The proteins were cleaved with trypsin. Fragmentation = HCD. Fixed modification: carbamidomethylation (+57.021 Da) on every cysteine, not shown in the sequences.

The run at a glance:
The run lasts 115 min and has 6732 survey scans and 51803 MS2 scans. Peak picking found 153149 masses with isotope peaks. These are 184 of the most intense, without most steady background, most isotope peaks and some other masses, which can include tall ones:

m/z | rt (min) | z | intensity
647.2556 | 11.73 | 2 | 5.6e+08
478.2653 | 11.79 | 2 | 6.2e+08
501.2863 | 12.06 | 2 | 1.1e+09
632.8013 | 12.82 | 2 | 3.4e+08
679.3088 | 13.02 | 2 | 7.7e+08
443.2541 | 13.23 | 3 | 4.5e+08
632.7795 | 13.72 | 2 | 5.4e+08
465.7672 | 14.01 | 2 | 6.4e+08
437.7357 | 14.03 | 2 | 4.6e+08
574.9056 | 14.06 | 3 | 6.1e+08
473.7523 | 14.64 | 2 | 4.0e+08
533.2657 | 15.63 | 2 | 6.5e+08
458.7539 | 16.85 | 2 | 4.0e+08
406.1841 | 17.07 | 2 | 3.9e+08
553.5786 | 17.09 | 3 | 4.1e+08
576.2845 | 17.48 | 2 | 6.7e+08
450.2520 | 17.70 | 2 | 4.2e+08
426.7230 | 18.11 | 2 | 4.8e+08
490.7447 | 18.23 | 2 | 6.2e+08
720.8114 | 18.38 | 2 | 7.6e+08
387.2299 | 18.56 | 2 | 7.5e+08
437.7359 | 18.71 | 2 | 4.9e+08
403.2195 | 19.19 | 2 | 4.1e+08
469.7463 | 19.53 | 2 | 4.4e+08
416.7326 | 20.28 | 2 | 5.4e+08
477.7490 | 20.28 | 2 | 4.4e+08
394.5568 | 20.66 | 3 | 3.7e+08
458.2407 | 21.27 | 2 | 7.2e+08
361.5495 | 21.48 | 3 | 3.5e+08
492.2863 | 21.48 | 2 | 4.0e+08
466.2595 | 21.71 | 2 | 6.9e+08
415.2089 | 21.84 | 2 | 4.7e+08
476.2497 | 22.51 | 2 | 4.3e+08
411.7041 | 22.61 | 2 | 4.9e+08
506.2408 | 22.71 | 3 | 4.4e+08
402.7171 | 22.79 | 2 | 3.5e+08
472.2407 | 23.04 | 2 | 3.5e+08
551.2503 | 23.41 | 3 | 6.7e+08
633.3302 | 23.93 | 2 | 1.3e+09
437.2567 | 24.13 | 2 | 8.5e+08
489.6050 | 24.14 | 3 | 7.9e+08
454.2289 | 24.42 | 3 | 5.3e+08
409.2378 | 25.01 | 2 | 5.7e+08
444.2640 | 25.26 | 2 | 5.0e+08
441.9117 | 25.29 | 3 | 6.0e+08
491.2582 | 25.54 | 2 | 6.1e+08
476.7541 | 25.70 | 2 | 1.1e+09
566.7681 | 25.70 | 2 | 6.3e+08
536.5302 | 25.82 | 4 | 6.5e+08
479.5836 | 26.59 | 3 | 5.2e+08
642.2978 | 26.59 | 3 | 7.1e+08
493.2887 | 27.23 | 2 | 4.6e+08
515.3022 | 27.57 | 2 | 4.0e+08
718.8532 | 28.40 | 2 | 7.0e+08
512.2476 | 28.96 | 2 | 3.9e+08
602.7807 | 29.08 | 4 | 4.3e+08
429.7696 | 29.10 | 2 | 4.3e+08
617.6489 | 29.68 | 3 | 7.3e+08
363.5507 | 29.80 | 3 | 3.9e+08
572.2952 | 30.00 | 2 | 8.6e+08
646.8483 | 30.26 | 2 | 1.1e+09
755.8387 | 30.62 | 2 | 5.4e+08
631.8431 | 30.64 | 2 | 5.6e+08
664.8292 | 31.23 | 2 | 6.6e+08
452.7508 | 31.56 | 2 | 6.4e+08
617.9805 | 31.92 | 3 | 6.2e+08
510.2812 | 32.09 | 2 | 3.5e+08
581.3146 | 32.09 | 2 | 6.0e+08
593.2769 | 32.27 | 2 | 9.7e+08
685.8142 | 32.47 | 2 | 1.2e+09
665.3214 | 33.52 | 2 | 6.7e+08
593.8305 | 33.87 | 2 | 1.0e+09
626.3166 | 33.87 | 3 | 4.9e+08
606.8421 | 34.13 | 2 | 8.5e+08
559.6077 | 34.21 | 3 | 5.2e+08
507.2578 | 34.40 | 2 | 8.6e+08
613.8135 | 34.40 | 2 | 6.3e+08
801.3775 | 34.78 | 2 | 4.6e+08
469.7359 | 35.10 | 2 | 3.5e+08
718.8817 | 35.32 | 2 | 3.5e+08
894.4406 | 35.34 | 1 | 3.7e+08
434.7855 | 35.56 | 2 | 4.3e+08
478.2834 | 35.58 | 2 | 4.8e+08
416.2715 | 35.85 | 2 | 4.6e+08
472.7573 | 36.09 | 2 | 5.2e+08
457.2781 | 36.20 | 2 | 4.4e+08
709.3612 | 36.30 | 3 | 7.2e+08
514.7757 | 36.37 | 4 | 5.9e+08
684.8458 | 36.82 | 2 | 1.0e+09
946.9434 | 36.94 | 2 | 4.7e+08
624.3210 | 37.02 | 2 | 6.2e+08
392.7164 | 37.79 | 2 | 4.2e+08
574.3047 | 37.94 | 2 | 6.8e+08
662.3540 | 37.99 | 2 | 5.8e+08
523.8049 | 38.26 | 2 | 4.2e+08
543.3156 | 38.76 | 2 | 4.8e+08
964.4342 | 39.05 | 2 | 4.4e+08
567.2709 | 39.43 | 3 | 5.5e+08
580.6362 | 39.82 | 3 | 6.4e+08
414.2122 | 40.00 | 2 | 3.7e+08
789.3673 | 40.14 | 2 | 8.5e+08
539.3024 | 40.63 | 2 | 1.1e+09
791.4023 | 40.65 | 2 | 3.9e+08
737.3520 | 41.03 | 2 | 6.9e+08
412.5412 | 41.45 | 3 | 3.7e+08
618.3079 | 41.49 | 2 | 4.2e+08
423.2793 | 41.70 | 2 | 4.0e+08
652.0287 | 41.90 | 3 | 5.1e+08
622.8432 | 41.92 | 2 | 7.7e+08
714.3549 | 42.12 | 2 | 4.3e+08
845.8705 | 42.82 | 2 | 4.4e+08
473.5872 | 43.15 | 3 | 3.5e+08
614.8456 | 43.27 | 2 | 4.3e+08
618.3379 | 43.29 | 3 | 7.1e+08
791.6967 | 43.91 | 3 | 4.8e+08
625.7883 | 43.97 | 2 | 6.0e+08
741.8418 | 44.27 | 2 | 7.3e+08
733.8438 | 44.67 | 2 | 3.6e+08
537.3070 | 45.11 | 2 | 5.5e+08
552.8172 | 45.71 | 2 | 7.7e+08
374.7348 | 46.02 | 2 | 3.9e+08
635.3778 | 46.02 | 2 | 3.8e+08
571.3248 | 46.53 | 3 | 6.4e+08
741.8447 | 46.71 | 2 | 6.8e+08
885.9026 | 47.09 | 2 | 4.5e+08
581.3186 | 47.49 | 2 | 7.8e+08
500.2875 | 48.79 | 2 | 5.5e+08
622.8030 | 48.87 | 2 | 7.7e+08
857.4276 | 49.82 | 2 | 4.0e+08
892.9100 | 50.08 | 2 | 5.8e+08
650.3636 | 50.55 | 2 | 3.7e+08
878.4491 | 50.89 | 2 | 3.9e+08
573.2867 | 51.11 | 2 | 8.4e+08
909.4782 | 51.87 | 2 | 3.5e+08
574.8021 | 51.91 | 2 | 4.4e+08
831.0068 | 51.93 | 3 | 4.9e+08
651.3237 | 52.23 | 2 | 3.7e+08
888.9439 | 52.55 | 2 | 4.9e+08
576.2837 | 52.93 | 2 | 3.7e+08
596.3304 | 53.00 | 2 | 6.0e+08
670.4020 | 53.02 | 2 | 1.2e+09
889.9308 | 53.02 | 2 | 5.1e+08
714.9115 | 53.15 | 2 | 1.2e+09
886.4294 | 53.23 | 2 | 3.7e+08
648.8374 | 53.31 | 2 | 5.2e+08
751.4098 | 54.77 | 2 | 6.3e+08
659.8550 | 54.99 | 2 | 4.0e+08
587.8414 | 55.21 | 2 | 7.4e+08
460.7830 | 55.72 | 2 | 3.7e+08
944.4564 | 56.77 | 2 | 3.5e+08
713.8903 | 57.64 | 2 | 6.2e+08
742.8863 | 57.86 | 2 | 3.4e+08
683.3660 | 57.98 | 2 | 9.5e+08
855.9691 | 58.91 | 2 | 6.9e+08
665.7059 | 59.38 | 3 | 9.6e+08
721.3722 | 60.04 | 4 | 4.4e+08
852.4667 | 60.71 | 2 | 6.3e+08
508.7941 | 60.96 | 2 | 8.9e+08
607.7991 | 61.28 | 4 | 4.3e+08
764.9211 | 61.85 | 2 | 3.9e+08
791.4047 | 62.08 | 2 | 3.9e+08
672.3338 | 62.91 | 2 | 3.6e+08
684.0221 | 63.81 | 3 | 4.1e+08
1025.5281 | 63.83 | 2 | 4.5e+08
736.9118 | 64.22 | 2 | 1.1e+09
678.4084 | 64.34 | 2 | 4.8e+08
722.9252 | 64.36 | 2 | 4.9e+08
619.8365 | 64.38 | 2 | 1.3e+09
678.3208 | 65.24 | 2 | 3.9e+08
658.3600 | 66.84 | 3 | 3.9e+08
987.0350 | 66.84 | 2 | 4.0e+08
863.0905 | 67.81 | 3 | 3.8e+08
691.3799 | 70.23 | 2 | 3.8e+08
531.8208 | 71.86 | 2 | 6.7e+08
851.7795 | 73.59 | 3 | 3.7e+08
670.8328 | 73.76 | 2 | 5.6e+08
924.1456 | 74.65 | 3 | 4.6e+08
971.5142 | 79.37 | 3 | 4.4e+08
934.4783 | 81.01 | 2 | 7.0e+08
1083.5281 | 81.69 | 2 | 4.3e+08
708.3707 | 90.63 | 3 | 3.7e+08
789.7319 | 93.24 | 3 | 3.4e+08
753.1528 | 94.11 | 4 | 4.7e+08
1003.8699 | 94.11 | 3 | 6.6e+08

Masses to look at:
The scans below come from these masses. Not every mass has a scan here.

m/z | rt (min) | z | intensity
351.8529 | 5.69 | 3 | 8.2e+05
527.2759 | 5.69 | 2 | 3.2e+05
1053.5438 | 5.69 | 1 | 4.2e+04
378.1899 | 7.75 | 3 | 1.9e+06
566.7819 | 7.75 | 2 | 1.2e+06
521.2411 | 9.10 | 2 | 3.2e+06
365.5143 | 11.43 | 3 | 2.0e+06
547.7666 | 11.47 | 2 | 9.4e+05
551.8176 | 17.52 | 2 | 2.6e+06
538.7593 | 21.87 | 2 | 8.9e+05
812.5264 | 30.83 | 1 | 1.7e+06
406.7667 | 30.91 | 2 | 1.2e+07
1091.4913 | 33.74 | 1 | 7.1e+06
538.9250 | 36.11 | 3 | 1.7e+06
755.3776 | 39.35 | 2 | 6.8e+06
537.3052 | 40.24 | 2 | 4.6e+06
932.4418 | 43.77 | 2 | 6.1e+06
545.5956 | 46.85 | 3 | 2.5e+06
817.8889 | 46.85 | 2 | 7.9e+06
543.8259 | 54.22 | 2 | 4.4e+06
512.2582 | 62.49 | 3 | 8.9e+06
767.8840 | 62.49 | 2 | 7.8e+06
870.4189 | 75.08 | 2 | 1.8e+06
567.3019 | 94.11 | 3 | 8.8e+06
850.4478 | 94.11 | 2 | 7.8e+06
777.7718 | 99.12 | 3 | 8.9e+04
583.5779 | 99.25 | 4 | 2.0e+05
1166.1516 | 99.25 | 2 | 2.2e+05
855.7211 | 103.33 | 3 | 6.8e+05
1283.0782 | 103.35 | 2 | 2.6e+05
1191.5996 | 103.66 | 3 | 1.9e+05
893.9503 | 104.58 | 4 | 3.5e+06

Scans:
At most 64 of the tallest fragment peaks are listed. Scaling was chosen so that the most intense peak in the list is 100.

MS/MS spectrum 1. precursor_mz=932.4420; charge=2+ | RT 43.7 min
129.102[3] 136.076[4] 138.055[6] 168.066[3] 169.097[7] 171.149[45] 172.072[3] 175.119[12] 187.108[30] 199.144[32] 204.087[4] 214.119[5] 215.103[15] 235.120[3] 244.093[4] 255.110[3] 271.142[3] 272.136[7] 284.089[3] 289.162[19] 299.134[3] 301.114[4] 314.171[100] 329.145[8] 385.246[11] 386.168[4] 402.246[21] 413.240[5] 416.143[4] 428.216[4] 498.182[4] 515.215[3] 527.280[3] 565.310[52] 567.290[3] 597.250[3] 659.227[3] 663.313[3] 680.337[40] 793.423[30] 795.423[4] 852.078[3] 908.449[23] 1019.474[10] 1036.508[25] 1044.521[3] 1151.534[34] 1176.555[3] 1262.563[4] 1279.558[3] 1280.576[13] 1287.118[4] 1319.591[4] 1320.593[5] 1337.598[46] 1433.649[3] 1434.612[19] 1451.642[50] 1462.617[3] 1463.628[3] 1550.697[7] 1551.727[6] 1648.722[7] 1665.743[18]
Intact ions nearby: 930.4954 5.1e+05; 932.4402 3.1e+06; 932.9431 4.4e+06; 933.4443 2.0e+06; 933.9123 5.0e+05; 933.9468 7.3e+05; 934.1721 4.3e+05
Candidates, best first:
#1 VVDVNGEDQDIDYLNR, 99%
Peak annotations: 314.171 (b3); 565.310 (y4); 1451.642 (y12); 1337.598 (y11); 171.149 (a2); 680.337 (y5); 1151.534 (y9); 199.144 (b2); 793.423 (y6); 187.108 (int VD-28); 1036.508 (y8); 908.449 (y7); 402.246 (y3); 289.162 (y2); 1434.612 (y12-17); 1665.743 (y14); 215.103 (int VD); 1280.576 (y10); 175.119 (y1); 385.246 (a4); 1019.474 (y8-17); 329.145 (int DVN); 1648.722 (y14-17); 272.136 (y2-17); 1550.697 (y13); 1320.593 (y11-18+i); 413.240 (b4); 214.119 (int VN); 386.168 (int DVNG); 428.216 (int VDVN); 136.076 (Y immonium); 301.114 (int NGE); 244.093 (int DQ); 1319.591 (y11-18); 1262.563 (y10-18); 416.143 (int NGED); 172.072 (int NG); 527.280 (b5); 271.142 (int VNG); 663.313 (y5-17)

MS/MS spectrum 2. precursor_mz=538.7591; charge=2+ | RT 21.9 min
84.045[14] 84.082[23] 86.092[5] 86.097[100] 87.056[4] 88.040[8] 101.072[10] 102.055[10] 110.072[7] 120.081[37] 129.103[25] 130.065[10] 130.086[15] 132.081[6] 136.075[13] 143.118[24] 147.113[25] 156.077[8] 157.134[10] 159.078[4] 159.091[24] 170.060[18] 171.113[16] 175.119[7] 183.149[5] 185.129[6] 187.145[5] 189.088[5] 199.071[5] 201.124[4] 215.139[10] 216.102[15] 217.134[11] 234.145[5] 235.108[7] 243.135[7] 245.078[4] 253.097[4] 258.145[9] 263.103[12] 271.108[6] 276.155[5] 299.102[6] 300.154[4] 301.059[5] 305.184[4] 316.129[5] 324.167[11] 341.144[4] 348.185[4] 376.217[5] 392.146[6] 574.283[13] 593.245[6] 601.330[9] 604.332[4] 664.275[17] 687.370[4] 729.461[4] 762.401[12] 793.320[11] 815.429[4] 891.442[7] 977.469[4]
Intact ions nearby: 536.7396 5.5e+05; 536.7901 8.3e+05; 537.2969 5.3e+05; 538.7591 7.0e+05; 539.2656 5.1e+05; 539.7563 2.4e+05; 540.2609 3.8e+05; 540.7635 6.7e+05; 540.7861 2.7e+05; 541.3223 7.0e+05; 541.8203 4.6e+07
Candidates, best first:
#1 GLLEASDDEK, 99%
Peak annotations: 86.097 (L/I immonium); 129.103 (y1-18); 147.113 (y1); 143.118 (a2); 84.082 (K-17 immonium); 664.275 (y6); 171.113 (b2); 130.086 (y1-17); 84.045 (E-18 immonium); 793.320 (y7); 102.055 (E immonium); 258.145 (y2-18); 88.040 (D immonium); 593.245 (y5); 276.155 (y2)

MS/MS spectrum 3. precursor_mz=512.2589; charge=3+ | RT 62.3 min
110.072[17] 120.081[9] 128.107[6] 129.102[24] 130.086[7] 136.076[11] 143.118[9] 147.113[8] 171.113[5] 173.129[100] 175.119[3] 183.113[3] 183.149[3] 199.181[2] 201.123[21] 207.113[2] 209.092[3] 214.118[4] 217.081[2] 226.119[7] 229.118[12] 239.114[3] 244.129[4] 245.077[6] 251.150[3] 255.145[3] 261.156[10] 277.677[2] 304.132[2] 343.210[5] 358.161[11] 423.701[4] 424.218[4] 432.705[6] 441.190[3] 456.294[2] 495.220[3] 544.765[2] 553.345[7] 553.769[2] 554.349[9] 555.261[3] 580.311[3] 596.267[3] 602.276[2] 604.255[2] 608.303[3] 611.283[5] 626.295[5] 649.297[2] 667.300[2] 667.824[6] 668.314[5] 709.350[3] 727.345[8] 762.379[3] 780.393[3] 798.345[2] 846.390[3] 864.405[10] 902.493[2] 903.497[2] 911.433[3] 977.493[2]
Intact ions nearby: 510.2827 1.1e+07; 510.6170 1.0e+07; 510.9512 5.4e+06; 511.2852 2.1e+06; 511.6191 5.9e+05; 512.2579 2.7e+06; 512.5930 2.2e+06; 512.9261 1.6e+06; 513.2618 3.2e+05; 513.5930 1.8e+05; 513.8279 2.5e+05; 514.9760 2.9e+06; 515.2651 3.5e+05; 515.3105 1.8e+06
Candidates, best first:
#1 SLLDEIHTAMYNK, 99%
Peak annotations: 173.129 (a2); 129.102 (y1-18); 201.123 (b2); 110.072 (H immonium); 229.118 (int LD); 136.076 (Y immonium); 358.161 (int LDE); 261.156 (y2); 864.405 (y7); 727.345 (y6); 147.113 (y1); 130.086 (y1-17); 432.705 (y7^2); 245.077 (int DE); 667.824 (y11^2); 626.295 (y5); 611.283 (y10^2); 244.129 (y2-17); 424.218 (y3); 423.701 (y7-18^2); 239.114 (int HT); 555.261 (y4); 251.150 (int IH); 495.220 (int DEIH); 846.390 (y7-18); 183.113 (b2-18); 441.190 (int HTAM); 602.276 (y10-18^2); 217.081 (int DE-28); 977.493 (y8); 553.769 (y9^2); 544.765 (y9-18^2); 304.132 (int TAM)

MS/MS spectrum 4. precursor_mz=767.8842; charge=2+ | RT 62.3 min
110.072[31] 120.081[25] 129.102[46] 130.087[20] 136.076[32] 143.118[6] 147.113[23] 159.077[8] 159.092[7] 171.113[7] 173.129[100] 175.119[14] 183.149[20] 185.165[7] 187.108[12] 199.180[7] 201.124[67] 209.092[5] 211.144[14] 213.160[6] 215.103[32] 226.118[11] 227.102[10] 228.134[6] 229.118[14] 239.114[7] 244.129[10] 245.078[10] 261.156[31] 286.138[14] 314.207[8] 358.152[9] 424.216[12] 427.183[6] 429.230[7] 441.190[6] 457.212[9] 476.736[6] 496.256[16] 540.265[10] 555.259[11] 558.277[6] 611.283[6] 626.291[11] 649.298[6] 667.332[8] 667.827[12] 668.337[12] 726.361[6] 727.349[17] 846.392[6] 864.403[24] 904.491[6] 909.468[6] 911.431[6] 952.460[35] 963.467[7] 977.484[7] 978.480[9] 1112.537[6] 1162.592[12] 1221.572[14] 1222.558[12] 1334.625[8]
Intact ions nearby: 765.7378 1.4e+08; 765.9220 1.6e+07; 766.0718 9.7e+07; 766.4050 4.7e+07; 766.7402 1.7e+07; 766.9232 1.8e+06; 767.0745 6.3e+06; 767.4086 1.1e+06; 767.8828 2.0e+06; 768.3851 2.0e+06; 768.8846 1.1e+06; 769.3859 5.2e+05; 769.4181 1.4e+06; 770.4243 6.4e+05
The same neutral mass as scan 3, at another charge and at about the same time. Recurring here: scan 3's y3, y4, y5, y6, y7, y8, y10^2 and y11^2.
Candidates, best first:
#1 SLLDEIHTAMYNK, 99%
Peak annotations: 173.129 (a2); 201.124 (b2); 129.102 (y1-18); 136.076 (Y immonium); 261.156 (y2); 110.072 (H immonium); 864.403 (y7); 147.113 (y1); 130.087 (y1-17); 727.349 (y6); 229.118 (int LD); 1221.572 (y10); 424.216 (y3); 667.827 (y11^2); 555.259 (y4); 626.291 (y5); 244.129 (y2-17); 540.265 (b5-18); 245.078 (int DE); 978.480 (y8+i); 314.207 (b3); 1334.625 (y11); 977.484 (y8); 239.114 (int HT); 429.230 (b4); 846.392 (y7-18); 611.283 (y10^2); 558.277 (b5); 441.190 (int HTAM); 909.468 (b8)

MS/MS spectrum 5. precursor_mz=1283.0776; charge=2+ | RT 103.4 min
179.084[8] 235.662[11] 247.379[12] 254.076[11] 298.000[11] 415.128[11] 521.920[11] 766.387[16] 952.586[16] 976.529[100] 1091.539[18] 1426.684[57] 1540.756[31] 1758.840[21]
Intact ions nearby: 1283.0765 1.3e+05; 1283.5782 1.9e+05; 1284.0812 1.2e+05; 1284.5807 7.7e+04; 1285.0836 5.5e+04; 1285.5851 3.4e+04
Candidates, best first:
#1 DWSANFSSMLGYDDPLFAELMR, 60%
Peak annotations: 976.529 (y8); 1426.684 (y12); 1091.539 (y9); 766.387 (y6)

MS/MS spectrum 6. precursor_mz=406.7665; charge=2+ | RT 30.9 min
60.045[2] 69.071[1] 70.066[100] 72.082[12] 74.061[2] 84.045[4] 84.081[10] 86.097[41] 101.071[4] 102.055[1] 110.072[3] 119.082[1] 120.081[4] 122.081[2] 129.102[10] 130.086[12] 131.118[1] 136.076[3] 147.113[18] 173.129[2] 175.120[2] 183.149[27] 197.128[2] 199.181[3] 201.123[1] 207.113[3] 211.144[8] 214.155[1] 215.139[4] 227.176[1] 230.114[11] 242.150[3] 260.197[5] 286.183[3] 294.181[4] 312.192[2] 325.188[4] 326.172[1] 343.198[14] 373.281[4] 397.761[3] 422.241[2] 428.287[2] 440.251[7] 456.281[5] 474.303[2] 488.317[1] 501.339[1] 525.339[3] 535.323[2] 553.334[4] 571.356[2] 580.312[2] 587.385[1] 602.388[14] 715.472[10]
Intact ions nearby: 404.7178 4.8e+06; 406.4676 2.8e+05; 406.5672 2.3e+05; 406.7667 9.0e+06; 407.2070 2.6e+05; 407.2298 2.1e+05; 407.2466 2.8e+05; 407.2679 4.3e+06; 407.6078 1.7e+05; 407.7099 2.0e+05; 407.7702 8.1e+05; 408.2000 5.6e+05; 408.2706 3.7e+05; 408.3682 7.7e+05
Candidates, best first:
#1 PLTQLIK, 90%
Peak annotations: 70.066 (P immonium); 86.097 (L/I immonium); 183.149 (a2); 147.113 (y1); 602.388 (y5); 343.198 (int LTQ); 130.086 (y1-17); 230.114 (int TQ); 129.102 (y1-18); 84.081 (K-17 immonium); 715.472 (y6); 211.144 (b2); 440.251 (b4); 260.197 (y2); 456.281 (int LTQL); 215.139 (int LT); 84.045 (Q-17 immonium); 553.334 (b5); 373.281 (y3); 101.071 (Q immonium); 294.181 (b3-18); 325.188 (int LTQ-18); 199.181 (int LI-28); 242.150 (int QL); 397.761 (p-18^2); 525.339 (a5); 312.192 (b3); 422.241 (b4-18); 535.323 (b5-18); 197.128 (int LT-18); 74.061 (T immonium); 227.176 (int LI); 501.339 (y4); 214.155 (int QL-28)

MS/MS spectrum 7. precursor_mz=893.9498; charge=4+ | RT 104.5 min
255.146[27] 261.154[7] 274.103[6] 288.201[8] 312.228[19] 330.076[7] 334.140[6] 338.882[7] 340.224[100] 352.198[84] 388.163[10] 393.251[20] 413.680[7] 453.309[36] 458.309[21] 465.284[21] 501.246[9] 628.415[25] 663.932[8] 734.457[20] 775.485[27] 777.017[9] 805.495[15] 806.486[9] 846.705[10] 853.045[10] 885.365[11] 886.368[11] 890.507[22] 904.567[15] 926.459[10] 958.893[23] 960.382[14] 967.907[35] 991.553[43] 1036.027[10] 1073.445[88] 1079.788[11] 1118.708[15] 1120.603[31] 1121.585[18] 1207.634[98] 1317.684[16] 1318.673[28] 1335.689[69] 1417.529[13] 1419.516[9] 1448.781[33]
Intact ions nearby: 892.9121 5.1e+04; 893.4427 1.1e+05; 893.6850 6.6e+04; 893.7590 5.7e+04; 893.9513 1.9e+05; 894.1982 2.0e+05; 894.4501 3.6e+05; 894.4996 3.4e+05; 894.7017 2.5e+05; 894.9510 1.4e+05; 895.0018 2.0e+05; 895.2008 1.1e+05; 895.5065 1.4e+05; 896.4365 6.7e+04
Candidates, best first:
#1 YSHIDMGGCSGDHPSVSFPNPLVTLVAGLVLPHV, 90%
Peak annotations: 1073.445 (b20^2); 352.198 (y3); 967.907 (b18^2); 255.146 (y2); 958.893 (b18-18^2); 465.284 (y4); 734.457 (y7); 1118.708 (y11); 805.495 (y8); 904.567 (y9); 1417.529 (b13); 885.365 (b17-18^2); 388.163 (b3); 501.246 (b4)

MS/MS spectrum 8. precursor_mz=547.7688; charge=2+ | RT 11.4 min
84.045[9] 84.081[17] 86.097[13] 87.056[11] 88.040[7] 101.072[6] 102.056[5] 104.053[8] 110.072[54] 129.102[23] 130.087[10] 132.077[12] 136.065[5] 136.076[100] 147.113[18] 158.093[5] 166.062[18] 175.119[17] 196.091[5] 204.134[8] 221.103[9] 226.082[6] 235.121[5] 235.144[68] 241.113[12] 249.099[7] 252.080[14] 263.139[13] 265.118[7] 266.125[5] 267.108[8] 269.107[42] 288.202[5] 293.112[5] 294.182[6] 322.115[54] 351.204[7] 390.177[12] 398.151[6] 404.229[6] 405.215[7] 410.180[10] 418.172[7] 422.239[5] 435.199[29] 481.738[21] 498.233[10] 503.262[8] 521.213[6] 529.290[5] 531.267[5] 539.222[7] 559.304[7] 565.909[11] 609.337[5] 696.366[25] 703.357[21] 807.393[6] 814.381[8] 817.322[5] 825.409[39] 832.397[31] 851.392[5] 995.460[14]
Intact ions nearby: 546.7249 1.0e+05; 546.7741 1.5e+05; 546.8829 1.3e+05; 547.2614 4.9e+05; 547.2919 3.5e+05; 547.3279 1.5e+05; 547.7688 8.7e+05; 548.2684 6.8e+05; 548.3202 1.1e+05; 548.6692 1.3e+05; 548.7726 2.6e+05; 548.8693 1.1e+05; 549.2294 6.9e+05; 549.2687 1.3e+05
Candidates, best first:
#1 VYEGSHQFK, 99%
Peak annotations: 136.076 (Y immonium); 235.144 (a2); 110.072 (H immonium); 832.397 (y7); 129.102 (y1-18); 703.357 (y6); 147.113 (y1); 84.081 (K-17 immonium); 995.460 (y8); 263.139 (b2); 498.233 (y8^2); 130.087 (y1-17); 410.180 (int GSHQ); 84.045 (E-18 immonium); 814.381 (y7-18); 405.215 (y3-17); 559.304 (y4); 404.229 (y3-18); 294.182 (y2); 101.072 (Q immonium); 102.056 (E immonium); 422.239 (y3)

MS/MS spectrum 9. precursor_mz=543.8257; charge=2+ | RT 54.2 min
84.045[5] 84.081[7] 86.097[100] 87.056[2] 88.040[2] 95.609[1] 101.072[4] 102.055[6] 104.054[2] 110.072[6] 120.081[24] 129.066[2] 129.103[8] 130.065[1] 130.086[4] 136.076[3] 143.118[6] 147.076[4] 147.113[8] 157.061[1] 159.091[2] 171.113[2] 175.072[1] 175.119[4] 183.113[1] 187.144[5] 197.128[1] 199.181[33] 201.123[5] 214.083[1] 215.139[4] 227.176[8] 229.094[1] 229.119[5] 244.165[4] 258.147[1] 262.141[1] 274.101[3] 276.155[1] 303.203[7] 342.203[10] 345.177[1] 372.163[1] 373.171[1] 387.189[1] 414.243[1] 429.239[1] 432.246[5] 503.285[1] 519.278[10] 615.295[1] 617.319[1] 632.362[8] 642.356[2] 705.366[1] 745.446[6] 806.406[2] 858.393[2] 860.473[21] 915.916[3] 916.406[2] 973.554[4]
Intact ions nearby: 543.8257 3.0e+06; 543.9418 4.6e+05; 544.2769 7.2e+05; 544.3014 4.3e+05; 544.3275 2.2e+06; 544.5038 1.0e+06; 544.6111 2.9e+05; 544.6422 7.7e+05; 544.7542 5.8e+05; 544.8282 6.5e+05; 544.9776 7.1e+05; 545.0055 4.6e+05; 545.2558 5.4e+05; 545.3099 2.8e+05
Candidates, best first:
#1 LLDLLSEGVK, 99%
Peak annotations: 86.097 (L/I immonium); 199.181 (a2); 860.473 (y8); 342.203 (b3); 519.278 (y5); 227.176 (b2); 129.103 (y1-18); 632.362 (y6); 147.113 (y1); 303.203 (y3); 84.081 (K-17 immonium); 102.055 (E immonium); 745.446 (y7); 229.119 (int LD); 201.123 (int LS); 84.045 (E-18 immonium); 432.246 (y4); 973.554 (y9); 130.086 (y1-17); 274.101 (int SEG); 88.040 (D immonium); 373.171 (int SEGV); 387.189 (int LSEG); 183.113 (int LS-18)

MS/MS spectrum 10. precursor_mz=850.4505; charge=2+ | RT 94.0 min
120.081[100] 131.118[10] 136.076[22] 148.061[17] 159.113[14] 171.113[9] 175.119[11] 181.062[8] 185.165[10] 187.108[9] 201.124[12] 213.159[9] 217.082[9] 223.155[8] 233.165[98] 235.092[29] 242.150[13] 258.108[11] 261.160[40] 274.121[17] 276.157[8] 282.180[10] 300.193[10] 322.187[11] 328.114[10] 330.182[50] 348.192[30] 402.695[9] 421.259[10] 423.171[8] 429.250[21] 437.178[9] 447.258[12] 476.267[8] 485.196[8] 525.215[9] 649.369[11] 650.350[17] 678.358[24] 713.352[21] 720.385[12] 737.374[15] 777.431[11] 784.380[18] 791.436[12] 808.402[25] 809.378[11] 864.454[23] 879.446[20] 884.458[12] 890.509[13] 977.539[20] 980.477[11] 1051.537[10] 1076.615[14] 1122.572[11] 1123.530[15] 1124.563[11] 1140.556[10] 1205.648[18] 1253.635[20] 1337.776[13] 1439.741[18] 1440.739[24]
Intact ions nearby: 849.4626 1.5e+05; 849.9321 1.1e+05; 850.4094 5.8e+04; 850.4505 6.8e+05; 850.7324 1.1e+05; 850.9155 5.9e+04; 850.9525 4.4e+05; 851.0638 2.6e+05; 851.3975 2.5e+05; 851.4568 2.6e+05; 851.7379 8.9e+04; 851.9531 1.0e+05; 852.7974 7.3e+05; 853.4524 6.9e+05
Candidates, best first:
#1 FISVLQEVAHIVESE, 99%
Peak annotations: 120.081 (F immonium); 233.165 (a2); 330.182 (b3-18); 261.160 (b2); 348.192 (b3); 235.092 (y2); 1440.739 (y13+i); 429.250 (b4-18); 713.352 (y6); 1253.635 (y11); 1439.741 (y13); 784.380 (y7); 148.061 (y1); 1123.530 (y10-17); 159.113 (int SV-28); 242.150 (int LQ); 447.258 (b4); 720.385 (y13^2); 201.124 (int IS); 322.187 (int AHI); 258.108 (int QE); 185.165 (int VL-28); 282.180 (int ISV-18); 300.193 (int ISV); 1140.556 (y10); 421.259 (int VAHI); 213.159 (int VL); 171.113 (int VA); 187.108 (int SV); 217.082 (y2-18)

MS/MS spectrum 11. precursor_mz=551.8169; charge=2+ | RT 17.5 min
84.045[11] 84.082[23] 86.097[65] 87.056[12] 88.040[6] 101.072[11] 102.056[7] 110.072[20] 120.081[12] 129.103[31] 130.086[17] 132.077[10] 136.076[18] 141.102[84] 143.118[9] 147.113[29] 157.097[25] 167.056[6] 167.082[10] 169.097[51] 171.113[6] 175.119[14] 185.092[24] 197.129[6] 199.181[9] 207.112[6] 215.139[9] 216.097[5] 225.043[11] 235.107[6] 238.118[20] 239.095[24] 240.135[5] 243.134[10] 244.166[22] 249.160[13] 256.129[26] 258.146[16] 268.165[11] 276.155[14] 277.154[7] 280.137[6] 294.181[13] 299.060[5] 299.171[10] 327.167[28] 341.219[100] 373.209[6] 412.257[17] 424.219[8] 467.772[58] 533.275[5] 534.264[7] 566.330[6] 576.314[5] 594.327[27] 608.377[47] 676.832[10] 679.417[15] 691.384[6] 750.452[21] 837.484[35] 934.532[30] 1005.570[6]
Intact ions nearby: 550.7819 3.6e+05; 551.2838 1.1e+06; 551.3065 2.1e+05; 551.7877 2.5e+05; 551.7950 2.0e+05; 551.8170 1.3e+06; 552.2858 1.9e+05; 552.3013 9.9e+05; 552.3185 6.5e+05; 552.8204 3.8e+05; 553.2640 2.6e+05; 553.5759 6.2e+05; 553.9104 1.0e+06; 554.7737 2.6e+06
Candidates, best first:
#1 PAPSAAPVAPPK, 99%
Peak annotations: 341.219 (y3); 141.102 (a2); 467.772 (y10^2); 169.097 (b2); 608.377 (y6); 837.484 (y9); 129.103 (y1-18); 934.532 (y10); 147.113 (y1); 327.167 (int APSA); 256.129 (int APS); 157.097 (int PS-28); 185.092 (int PS); 84.082 (K-17 immonium); 244.166 (y2); 750.452 (y8); 238.118 (int APS-18); 130.086 (y1-17); 412.257 (y4); 679.417 (y7); 268.165 (int APV); 167.082 (int PS-18); 143.118 (int VA-28); 424.219 (b5); 171.113 (int VA); 197.129 (int PV); 1005.570 (y11); 691.384 (b8); 240.135 (int AAP)

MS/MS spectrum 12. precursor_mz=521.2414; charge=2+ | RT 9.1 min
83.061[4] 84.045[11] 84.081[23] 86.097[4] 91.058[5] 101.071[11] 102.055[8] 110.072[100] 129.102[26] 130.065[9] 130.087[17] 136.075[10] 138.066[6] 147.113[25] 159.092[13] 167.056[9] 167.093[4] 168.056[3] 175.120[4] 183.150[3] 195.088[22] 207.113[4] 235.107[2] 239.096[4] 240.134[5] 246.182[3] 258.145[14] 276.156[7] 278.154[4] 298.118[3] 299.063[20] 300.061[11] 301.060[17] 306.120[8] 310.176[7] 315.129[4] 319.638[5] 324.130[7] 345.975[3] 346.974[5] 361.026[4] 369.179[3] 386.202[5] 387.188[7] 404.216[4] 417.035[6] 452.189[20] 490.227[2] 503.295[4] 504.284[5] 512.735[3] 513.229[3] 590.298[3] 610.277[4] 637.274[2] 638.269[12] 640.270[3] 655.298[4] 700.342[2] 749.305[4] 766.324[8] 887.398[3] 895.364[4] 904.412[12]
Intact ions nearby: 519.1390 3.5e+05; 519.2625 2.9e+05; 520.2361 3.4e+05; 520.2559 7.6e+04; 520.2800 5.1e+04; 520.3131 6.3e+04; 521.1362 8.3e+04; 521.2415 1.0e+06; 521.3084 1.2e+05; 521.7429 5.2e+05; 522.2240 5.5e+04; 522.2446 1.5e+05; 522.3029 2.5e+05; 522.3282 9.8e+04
Candidates, best first:
#1 HGEQWQEK, 99%
Peak annotations: 110.072 (H immonium); 129.102 (y1-18); 147.113 (y1); 84.081 (K-17 immonium); 195.088 (b2); 452.189 (b4); 130.087 (y1-17); 258.145 (y2-18); 159.092 (W immonium); 638.269 (b5); 904.412 (y7); 84.045 (E-18 immonium); 101.071 (Q immonium); 306.120 (b3-18); 102.055 (E immonium); 766.324 (b6); 276.156 (y2); 387.188 (y3-17); 324.130 (b3); 319.638 (b5^2); 386.202 (y3-18); 167.093 (a2); 895.364 (b7); 404.216 (y3); 610.277 (a5); 749.305 (b6-17); 315.129 (int GEQ); 590.298 (y4); 887.398 (y7-17); 700.342 (y5-18)

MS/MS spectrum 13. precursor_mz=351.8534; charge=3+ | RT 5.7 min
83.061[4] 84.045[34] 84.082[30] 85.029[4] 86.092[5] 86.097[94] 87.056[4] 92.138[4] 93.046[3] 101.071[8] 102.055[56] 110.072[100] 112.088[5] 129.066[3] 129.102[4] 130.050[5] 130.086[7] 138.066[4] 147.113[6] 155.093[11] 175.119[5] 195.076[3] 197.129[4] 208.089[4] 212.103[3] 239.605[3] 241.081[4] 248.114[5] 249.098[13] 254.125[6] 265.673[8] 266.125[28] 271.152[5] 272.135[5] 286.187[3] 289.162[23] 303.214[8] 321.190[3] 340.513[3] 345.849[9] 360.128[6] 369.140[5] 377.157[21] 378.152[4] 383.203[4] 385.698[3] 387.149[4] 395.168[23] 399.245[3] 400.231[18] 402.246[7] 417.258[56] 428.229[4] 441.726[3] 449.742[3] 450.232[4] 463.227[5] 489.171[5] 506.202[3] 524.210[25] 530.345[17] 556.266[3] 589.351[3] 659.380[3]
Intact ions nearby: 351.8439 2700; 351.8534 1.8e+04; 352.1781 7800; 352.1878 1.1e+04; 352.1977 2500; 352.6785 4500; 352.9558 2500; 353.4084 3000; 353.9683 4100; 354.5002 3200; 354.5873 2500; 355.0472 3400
Candidates, best first:
#1 HQEEINRK, 99%
Peak annotations: 110.072 (H immonium); 86.097 (L/I immonium); 102.055 (E immonium); 417.258 (y3); 84.045 (E-18 immonium); 84.082 (K-17 immonium); 266.125 (b2); 524.210 (b4); 395.168 (b3); 377.157 (b3-18); 400.231 (y3-17); 530.345 (y4); 249.098 (b2-17); 345.849 (p-18^3); 265.673 (y4^2); 101.071 (Q immonium); 303.214 (y2); 130.086 (y1-17); 147.113 (y1); 248.114 (b2-18); 271.152 (int NR); 112.088 (R-17 immonium); 369.140 (int QEE-18); 129.102 (y1-18); 387.149 (int QEE); 87.056 (N immonium); 450.232 (y7-17^2); 321.190 (y5-18^2); 449.742 (y7-18^2); 286.187 (y2-17); 399.245 (y3-18); 506.202 (b4-18); 659.380 (y5)

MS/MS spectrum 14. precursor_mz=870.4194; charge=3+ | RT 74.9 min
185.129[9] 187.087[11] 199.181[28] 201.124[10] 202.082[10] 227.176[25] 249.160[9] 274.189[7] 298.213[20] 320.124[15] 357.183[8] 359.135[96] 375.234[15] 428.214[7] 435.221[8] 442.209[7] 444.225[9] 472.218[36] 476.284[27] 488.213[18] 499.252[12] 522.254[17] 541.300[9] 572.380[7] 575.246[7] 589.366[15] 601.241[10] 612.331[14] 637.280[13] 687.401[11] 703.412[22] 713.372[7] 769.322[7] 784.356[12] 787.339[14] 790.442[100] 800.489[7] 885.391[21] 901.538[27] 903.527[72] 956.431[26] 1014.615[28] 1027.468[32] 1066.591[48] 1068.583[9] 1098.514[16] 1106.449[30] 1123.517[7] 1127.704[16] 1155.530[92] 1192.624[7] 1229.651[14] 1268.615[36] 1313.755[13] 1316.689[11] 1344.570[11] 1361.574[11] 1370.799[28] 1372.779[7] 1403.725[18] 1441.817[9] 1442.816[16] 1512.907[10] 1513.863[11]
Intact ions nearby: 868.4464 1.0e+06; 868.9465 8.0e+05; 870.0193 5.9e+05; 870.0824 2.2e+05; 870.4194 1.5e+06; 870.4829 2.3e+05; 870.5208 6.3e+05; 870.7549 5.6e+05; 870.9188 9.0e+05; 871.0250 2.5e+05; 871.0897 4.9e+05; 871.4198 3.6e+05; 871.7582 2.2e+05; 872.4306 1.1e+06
Candidates, best first:
#1 WGNSSSPAFGDVSSYYLSNLTTVR selected as M+1, 99%
Peak annotations: 790.442 (y7); 903.527 (y8); 1066.591 (y9); 1106.449 (b11); 476.284 (y4); 703.412 (y6); 1403.725 (y12); 488.213 (int PAFGD); 589.366 (y5); 375.234 (y3); 320.124 (int FGD); 1229.651 (y10); 787.339 (b8); 1316.689 (y11); 1361.574 (b14-18); 601.241 (b6-18); 274.189 (y2); 769.322 (b8-18)

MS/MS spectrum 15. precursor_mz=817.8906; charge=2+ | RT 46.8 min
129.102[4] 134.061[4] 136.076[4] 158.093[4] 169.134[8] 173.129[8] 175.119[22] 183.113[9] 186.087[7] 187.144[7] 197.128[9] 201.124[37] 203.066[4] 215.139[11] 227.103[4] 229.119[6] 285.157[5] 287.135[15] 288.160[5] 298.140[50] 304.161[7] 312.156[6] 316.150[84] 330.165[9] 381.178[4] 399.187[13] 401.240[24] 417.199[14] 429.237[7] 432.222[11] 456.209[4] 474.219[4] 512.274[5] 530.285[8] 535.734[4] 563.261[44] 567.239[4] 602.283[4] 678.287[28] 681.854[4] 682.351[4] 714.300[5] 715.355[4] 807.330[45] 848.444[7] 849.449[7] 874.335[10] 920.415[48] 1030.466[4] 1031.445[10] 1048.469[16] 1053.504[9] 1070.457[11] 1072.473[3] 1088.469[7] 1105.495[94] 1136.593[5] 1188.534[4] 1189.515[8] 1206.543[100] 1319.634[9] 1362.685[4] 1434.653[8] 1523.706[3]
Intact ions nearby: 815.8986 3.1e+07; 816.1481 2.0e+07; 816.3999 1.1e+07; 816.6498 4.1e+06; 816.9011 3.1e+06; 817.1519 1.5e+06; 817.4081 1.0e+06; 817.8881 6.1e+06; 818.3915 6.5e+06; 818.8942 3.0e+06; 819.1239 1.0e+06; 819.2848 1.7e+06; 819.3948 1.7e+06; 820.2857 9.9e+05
Candidates, best first:
#1 LSDITGQLEDMQER, 99%
Peak annotations: 1206.543 (y10); 1105.495 (y9); 316.150 (b3); 298.140 (b3-18); 920.415 (y7); 807.330 (y6); 563.261 (y4); 201.124 (b2); 678.287 (y5); 401.240 (a4); 175.119 (y1); 1048.469 (y8); 287.135 (y2-17); 417.199 (int SDIT); 215.139 (int IT); 432.222 (y3); 1031.445 (y8-17); 330.165 (int DIT); 1319.634 (y11); 183.113 (b2-18); 197.128 (int IT-18); 1189.515 (y10-17); 1434.653 (y12); 173.129 (a2); 530.285 (b5); 304.161 (y2); 186.087 (int GQ); 429.237 (b4); 1088.469 (y9-17); 187.144 (int IT-28); 229.119 (int DI); 312.156 (int DIT-18); 512.274 (b5-18); 203.066 (int SD); 1188.534 (y10-18); 158.093 (y1-17); 715.355 (b7); 1030.466 (y8-18)

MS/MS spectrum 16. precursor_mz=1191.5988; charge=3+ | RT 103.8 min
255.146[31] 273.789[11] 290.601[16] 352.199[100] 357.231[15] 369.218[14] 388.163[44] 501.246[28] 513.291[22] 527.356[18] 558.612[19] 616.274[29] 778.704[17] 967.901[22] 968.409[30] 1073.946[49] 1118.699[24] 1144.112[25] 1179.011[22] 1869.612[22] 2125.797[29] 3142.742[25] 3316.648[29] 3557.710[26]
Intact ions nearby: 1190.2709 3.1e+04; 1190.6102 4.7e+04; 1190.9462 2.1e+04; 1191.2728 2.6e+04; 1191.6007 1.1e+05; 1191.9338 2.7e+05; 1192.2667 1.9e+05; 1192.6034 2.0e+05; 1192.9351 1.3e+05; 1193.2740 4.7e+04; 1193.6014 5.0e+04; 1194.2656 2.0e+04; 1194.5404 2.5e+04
The same neutral mass as scan 7, at another charge. Shared peaks include that scan's b3, b4, b18^2, y2, y3 and y11.
Candidates, best first:
#1 YSHIDMGGCSGDHPSVSFPNPLVTLVAGLVLPHV, 60%
Peak annotations: 352.199 (y3); 388.163 (b3); 255.146 (y2); 968.409 (b18^2+i); 616.274 (b5); 501.246 (b4); 1118.699 (y11); 967.901 (b18^2)

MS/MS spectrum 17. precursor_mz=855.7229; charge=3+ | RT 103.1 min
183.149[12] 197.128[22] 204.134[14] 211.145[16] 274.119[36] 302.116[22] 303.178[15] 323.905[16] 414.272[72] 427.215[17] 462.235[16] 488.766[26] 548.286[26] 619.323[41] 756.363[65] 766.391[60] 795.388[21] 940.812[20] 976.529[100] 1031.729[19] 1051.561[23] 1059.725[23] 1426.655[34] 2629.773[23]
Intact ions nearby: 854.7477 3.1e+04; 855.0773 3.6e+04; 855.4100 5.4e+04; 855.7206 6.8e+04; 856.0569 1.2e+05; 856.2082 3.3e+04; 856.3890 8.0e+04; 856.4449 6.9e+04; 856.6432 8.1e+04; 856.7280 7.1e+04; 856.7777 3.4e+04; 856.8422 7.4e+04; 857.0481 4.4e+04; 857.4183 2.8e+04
Candidates, best first:
#1 DWSANFSSMLGYDDPLFAELMR, 90%
Peak annotations: 976.529 (y8); 766.391 (y6); 619.323 (y5); 274.119 (a2); 1426.655 (y12); 548.286 (y4); 488.766 (y8^2); 302.116 (b2); 211.145 (int PL); 183.149 (int PL-28)

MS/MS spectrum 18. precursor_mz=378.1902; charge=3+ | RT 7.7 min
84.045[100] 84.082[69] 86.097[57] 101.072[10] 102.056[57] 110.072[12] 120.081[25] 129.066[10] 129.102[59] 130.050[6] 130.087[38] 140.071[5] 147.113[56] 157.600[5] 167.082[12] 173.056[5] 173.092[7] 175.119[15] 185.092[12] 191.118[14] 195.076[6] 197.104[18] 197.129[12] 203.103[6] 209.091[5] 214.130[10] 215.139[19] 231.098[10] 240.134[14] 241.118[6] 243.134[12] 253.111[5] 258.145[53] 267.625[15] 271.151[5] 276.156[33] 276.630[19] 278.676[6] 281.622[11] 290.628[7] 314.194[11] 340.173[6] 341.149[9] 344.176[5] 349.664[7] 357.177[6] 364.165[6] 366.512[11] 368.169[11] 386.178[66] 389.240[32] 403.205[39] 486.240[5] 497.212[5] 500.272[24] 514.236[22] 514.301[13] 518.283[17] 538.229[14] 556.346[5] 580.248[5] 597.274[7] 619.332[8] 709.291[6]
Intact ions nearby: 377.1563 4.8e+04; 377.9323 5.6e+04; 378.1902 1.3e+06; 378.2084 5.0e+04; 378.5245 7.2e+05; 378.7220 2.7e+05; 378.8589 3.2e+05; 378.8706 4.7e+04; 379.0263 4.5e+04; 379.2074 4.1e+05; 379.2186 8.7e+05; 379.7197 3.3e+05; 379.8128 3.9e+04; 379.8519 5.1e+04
Candidates, best first:
#1 GRGDQTEIEK, 90%
Peak annotations: 84.045 (E-18 immonium); 84.082 (K-17 immonium); 386.178 (b4); 129.102 (y1-18); 86.097 (L/I immonium); 102.056 (E immonium); 147.113 (y1); 258.145 (y2-18); 130.087 (y1-17); 276.156 (y2); 389.240 (y3); 500.272 (y4-18); 514.236 (b5); 197.104 (b2-17); 518.283 (y4); 368.169 (b4-18); 214.130 (b2); 101.072 (Q immonium); 619.332 (y5); 597.274 (b6-18); 486.240 (a5); 271.151 (b3); 497.212 (b5-17)

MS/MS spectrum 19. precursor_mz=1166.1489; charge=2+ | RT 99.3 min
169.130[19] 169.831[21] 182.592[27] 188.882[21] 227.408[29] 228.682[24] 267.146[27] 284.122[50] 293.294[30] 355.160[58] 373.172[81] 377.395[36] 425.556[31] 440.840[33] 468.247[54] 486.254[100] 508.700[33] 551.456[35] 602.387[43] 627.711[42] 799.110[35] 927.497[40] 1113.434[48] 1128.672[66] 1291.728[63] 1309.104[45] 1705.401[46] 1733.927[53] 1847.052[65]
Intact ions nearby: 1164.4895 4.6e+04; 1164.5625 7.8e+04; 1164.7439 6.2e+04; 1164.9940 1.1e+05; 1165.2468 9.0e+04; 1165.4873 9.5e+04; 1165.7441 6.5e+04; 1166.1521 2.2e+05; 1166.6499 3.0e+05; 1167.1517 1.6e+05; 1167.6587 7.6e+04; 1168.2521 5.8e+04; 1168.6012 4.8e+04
Candidates, best first:
#1 ETAAILAEQIYDNALITAGLIK, 90%
Peak annotations: 486.254 (b5); 373.172 (b4); 1128.672 (y11); 1291.728 (y12); 355.160 (b4-18); 468.247 (b5-18); 284.122 (b3-18); 602.387 (y6); 927.497 (b9)

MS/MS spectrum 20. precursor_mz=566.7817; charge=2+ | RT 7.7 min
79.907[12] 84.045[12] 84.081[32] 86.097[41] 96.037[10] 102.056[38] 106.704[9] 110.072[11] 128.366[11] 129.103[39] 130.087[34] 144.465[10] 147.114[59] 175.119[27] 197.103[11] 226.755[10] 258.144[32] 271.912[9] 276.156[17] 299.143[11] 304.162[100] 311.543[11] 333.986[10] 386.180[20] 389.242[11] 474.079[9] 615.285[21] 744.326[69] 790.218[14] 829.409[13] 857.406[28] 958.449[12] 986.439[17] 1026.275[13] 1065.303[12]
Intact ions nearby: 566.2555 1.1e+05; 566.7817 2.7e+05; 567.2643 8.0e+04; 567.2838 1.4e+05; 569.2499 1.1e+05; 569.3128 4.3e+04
The same neutral mass as scan 18, at another charge and at about the same time. The peaks in common include that scan's b4, y1, y2 and y3.
Candidates, best first:
#1 GRGDQTEIEK, 90%
Peak annotations: 744.326 (b7); 147.114 (y1); 86.097 (L/I immonium); 129.103 (y1-18); 102.056 (E immonium); 130.087 (y1-17); 258.144 (y2-18); 84.081 (K-17 immonium); 857.406 (b8); 615.285 (b6); 386.180 (b4); 276.156 (y2); 986.439 (b9); 84.045 (E-18 immonium); 389.242 (y3); 197.103 (b2-17); 299.143 (b6-18^2)

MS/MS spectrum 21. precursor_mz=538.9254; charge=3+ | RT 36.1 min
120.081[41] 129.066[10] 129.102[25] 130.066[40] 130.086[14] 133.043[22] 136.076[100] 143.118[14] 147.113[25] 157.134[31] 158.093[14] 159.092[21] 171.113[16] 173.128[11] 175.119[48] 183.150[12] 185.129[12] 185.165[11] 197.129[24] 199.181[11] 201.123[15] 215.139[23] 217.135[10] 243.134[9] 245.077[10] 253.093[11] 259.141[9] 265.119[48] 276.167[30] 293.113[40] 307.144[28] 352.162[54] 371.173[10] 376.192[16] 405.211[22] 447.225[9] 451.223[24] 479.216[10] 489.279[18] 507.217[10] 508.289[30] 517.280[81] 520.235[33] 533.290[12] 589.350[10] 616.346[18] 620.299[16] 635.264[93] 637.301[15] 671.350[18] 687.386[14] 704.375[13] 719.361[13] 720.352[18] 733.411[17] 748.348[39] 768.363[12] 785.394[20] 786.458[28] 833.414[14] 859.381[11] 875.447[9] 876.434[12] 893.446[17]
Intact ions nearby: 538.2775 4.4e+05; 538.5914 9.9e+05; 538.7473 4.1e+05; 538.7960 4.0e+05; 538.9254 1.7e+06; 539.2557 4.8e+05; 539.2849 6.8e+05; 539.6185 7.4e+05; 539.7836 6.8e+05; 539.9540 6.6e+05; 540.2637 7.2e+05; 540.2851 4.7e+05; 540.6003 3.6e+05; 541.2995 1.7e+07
Candidates, best first:
#1 VDHVWTQIDDETR selected as M+1, 99%
Peak annotations: 635.264 (y5); 352.162 (b3); 175.119 (y1); 748.348 (y6); 520.235 (y4); 276.167 (y2); 405.211 (y3); 159.092 (W immonium); 720.352 (b6-18); 158.093 (y1-17); 859.381 (y7-17); 259.141 (y2-17)

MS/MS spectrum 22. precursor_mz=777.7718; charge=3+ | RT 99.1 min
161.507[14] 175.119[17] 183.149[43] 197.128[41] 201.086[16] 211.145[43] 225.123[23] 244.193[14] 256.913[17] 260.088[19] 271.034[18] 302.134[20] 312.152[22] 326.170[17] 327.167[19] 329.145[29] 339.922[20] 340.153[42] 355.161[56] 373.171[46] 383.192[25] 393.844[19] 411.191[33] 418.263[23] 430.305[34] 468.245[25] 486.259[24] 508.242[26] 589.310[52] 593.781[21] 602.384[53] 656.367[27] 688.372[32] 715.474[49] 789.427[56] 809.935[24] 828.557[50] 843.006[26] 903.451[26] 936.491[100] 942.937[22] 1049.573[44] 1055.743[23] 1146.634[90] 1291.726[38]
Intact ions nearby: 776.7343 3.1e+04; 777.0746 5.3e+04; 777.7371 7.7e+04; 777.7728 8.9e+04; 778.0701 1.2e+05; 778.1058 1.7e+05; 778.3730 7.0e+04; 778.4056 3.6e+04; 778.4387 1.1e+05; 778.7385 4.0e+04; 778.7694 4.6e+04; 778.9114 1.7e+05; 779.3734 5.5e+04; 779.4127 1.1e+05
Same neutral mass as scan 19, at another charge and at about the same time. Recurring here: that scan's b4, b5, y6 and y12.
Candidates, best first:
#1 ETAAILAEQIYDNALITAGLIK, 90%
Peak annotations: 355.161 (b4-18); 602.384 (y6); 828.557 (y8); 715.474 (y7); 373.171 (b4); 1291.726 (y12); 430.305 (y4); 329.145 (int AEQ); 468.245 (b5-18); 486.259 (b5); 302.134 (b3)

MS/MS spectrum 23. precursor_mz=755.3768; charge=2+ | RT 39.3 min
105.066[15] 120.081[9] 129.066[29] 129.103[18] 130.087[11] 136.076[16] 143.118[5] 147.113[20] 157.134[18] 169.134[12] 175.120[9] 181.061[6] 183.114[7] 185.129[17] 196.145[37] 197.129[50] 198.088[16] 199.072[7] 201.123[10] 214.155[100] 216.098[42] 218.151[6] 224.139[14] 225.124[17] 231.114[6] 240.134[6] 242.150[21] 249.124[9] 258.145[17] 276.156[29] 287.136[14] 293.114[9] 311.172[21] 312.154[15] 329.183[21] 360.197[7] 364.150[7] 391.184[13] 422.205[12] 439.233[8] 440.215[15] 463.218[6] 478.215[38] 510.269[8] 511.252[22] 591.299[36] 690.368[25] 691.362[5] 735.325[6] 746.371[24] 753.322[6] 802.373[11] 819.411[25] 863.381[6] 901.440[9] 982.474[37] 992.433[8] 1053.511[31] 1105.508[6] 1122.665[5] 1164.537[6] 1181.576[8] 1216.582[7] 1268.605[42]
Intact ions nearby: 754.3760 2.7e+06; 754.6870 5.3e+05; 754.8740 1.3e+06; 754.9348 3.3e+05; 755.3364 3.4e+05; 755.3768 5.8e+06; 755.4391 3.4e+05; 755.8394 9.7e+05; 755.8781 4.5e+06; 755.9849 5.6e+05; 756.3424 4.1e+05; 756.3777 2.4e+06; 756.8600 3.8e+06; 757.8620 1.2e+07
Candidates, best first:
#1 QISQAYEVLSDEK, 99%
Peak annotations: 214.155 (a2); 1268.605 (y11); 216.098 (int SQ); 478.215 (y4); 982.474 (y8); 591.299 (y5); 1053.511 (y9); 276.156 (y2); 690.368 (y6); 819.411 (y7); 746.371 (p-18^2); 511.252 (b5-17); 329.183 (b3); 311.172 (b3-18); 242.150 (b2); 147.113 (y1); 129.103 (y1-18); 258.145 (y2-18); 225.124 (b2-17); 136.076 (Y immonium); 198.088 (int SQ-18); 312.154 (b3-17); 440.215 (b4-17); 224.139 (b2-18); 287.136 (int SQA); 391.184 (y3); 130.087 (y1-17); 802.373 (b7-18); 201.123 (int IS); 901.440 (b8-18); 293.114 (int YE); 1181.576 (y10); 510.269 (b5-18); 439.233 (b4-18); 364.150 (int AYE); 1216.582 (b11-18); 183.114 (int IS-18); 463.218 (int AYEV); 1164.537 (y10-17)

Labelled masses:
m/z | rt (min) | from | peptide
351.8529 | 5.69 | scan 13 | HQEEINRK
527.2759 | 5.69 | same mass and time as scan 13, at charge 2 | HQEEINRK
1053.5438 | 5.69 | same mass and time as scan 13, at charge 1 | HQEEINRK
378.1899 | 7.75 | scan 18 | GRGDQTEIEK
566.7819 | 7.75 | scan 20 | GRGDQTEIEK
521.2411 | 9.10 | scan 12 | HGEQWQEK
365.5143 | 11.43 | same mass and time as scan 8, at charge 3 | VYEGSHQFK
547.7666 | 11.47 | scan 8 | VYEGSHQFK
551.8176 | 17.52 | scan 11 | PAPSAAPVAPPK
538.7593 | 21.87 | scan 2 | GLLEASDDEK
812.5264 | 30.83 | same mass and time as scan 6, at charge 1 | PLTQLIK
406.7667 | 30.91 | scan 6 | PLTQLIK
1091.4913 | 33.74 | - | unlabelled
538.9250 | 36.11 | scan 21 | VDHVWTQIDDETR selected as M+1
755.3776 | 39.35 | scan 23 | QISQAYEVLSDEK
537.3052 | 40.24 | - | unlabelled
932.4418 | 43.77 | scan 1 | VVDVNGEDQDIDYLNR
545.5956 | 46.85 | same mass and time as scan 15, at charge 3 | LSDITGQLEDMQER
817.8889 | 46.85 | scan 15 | LSDITGQLEDMQER
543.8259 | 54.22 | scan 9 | LLDLLSEGVK
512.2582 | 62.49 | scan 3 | SLLDEIHTAMYNK
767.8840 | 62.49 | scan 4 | SLLDEIHTAMYNK
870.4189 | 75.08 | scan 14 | WGNSSSPAFGDVSSYYLSNLTTVR selected as M+1
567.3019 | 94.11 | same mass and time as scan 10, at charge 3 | FISVLQEVAHIVESE
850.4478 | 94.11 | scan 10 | FISVLQEVAHIVESE
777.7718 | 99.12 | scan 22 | ETAAILAEQIYDNALITAGLIK
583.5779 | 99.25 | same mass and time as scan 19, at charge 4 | ETAAILAEQIYDNALITAGLIK
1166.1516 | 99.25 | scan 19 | ETAAILAEQIYDNALITAGLIK
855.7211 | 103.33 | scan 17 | DWSANFSSMLGYDDPLFAELMR
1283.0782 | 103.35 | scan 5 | DWSANFSSMLGYDDPLFAELMR (uncertain)
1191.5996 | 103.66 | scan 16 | YSHIDMGGCSGDHPSVSFPNPLVTLVAGLVLPHV (uncertain)
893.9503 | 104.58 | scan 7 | YSHIDMGGCSGDHPSVSFPNPLVTLVAGLVLPHV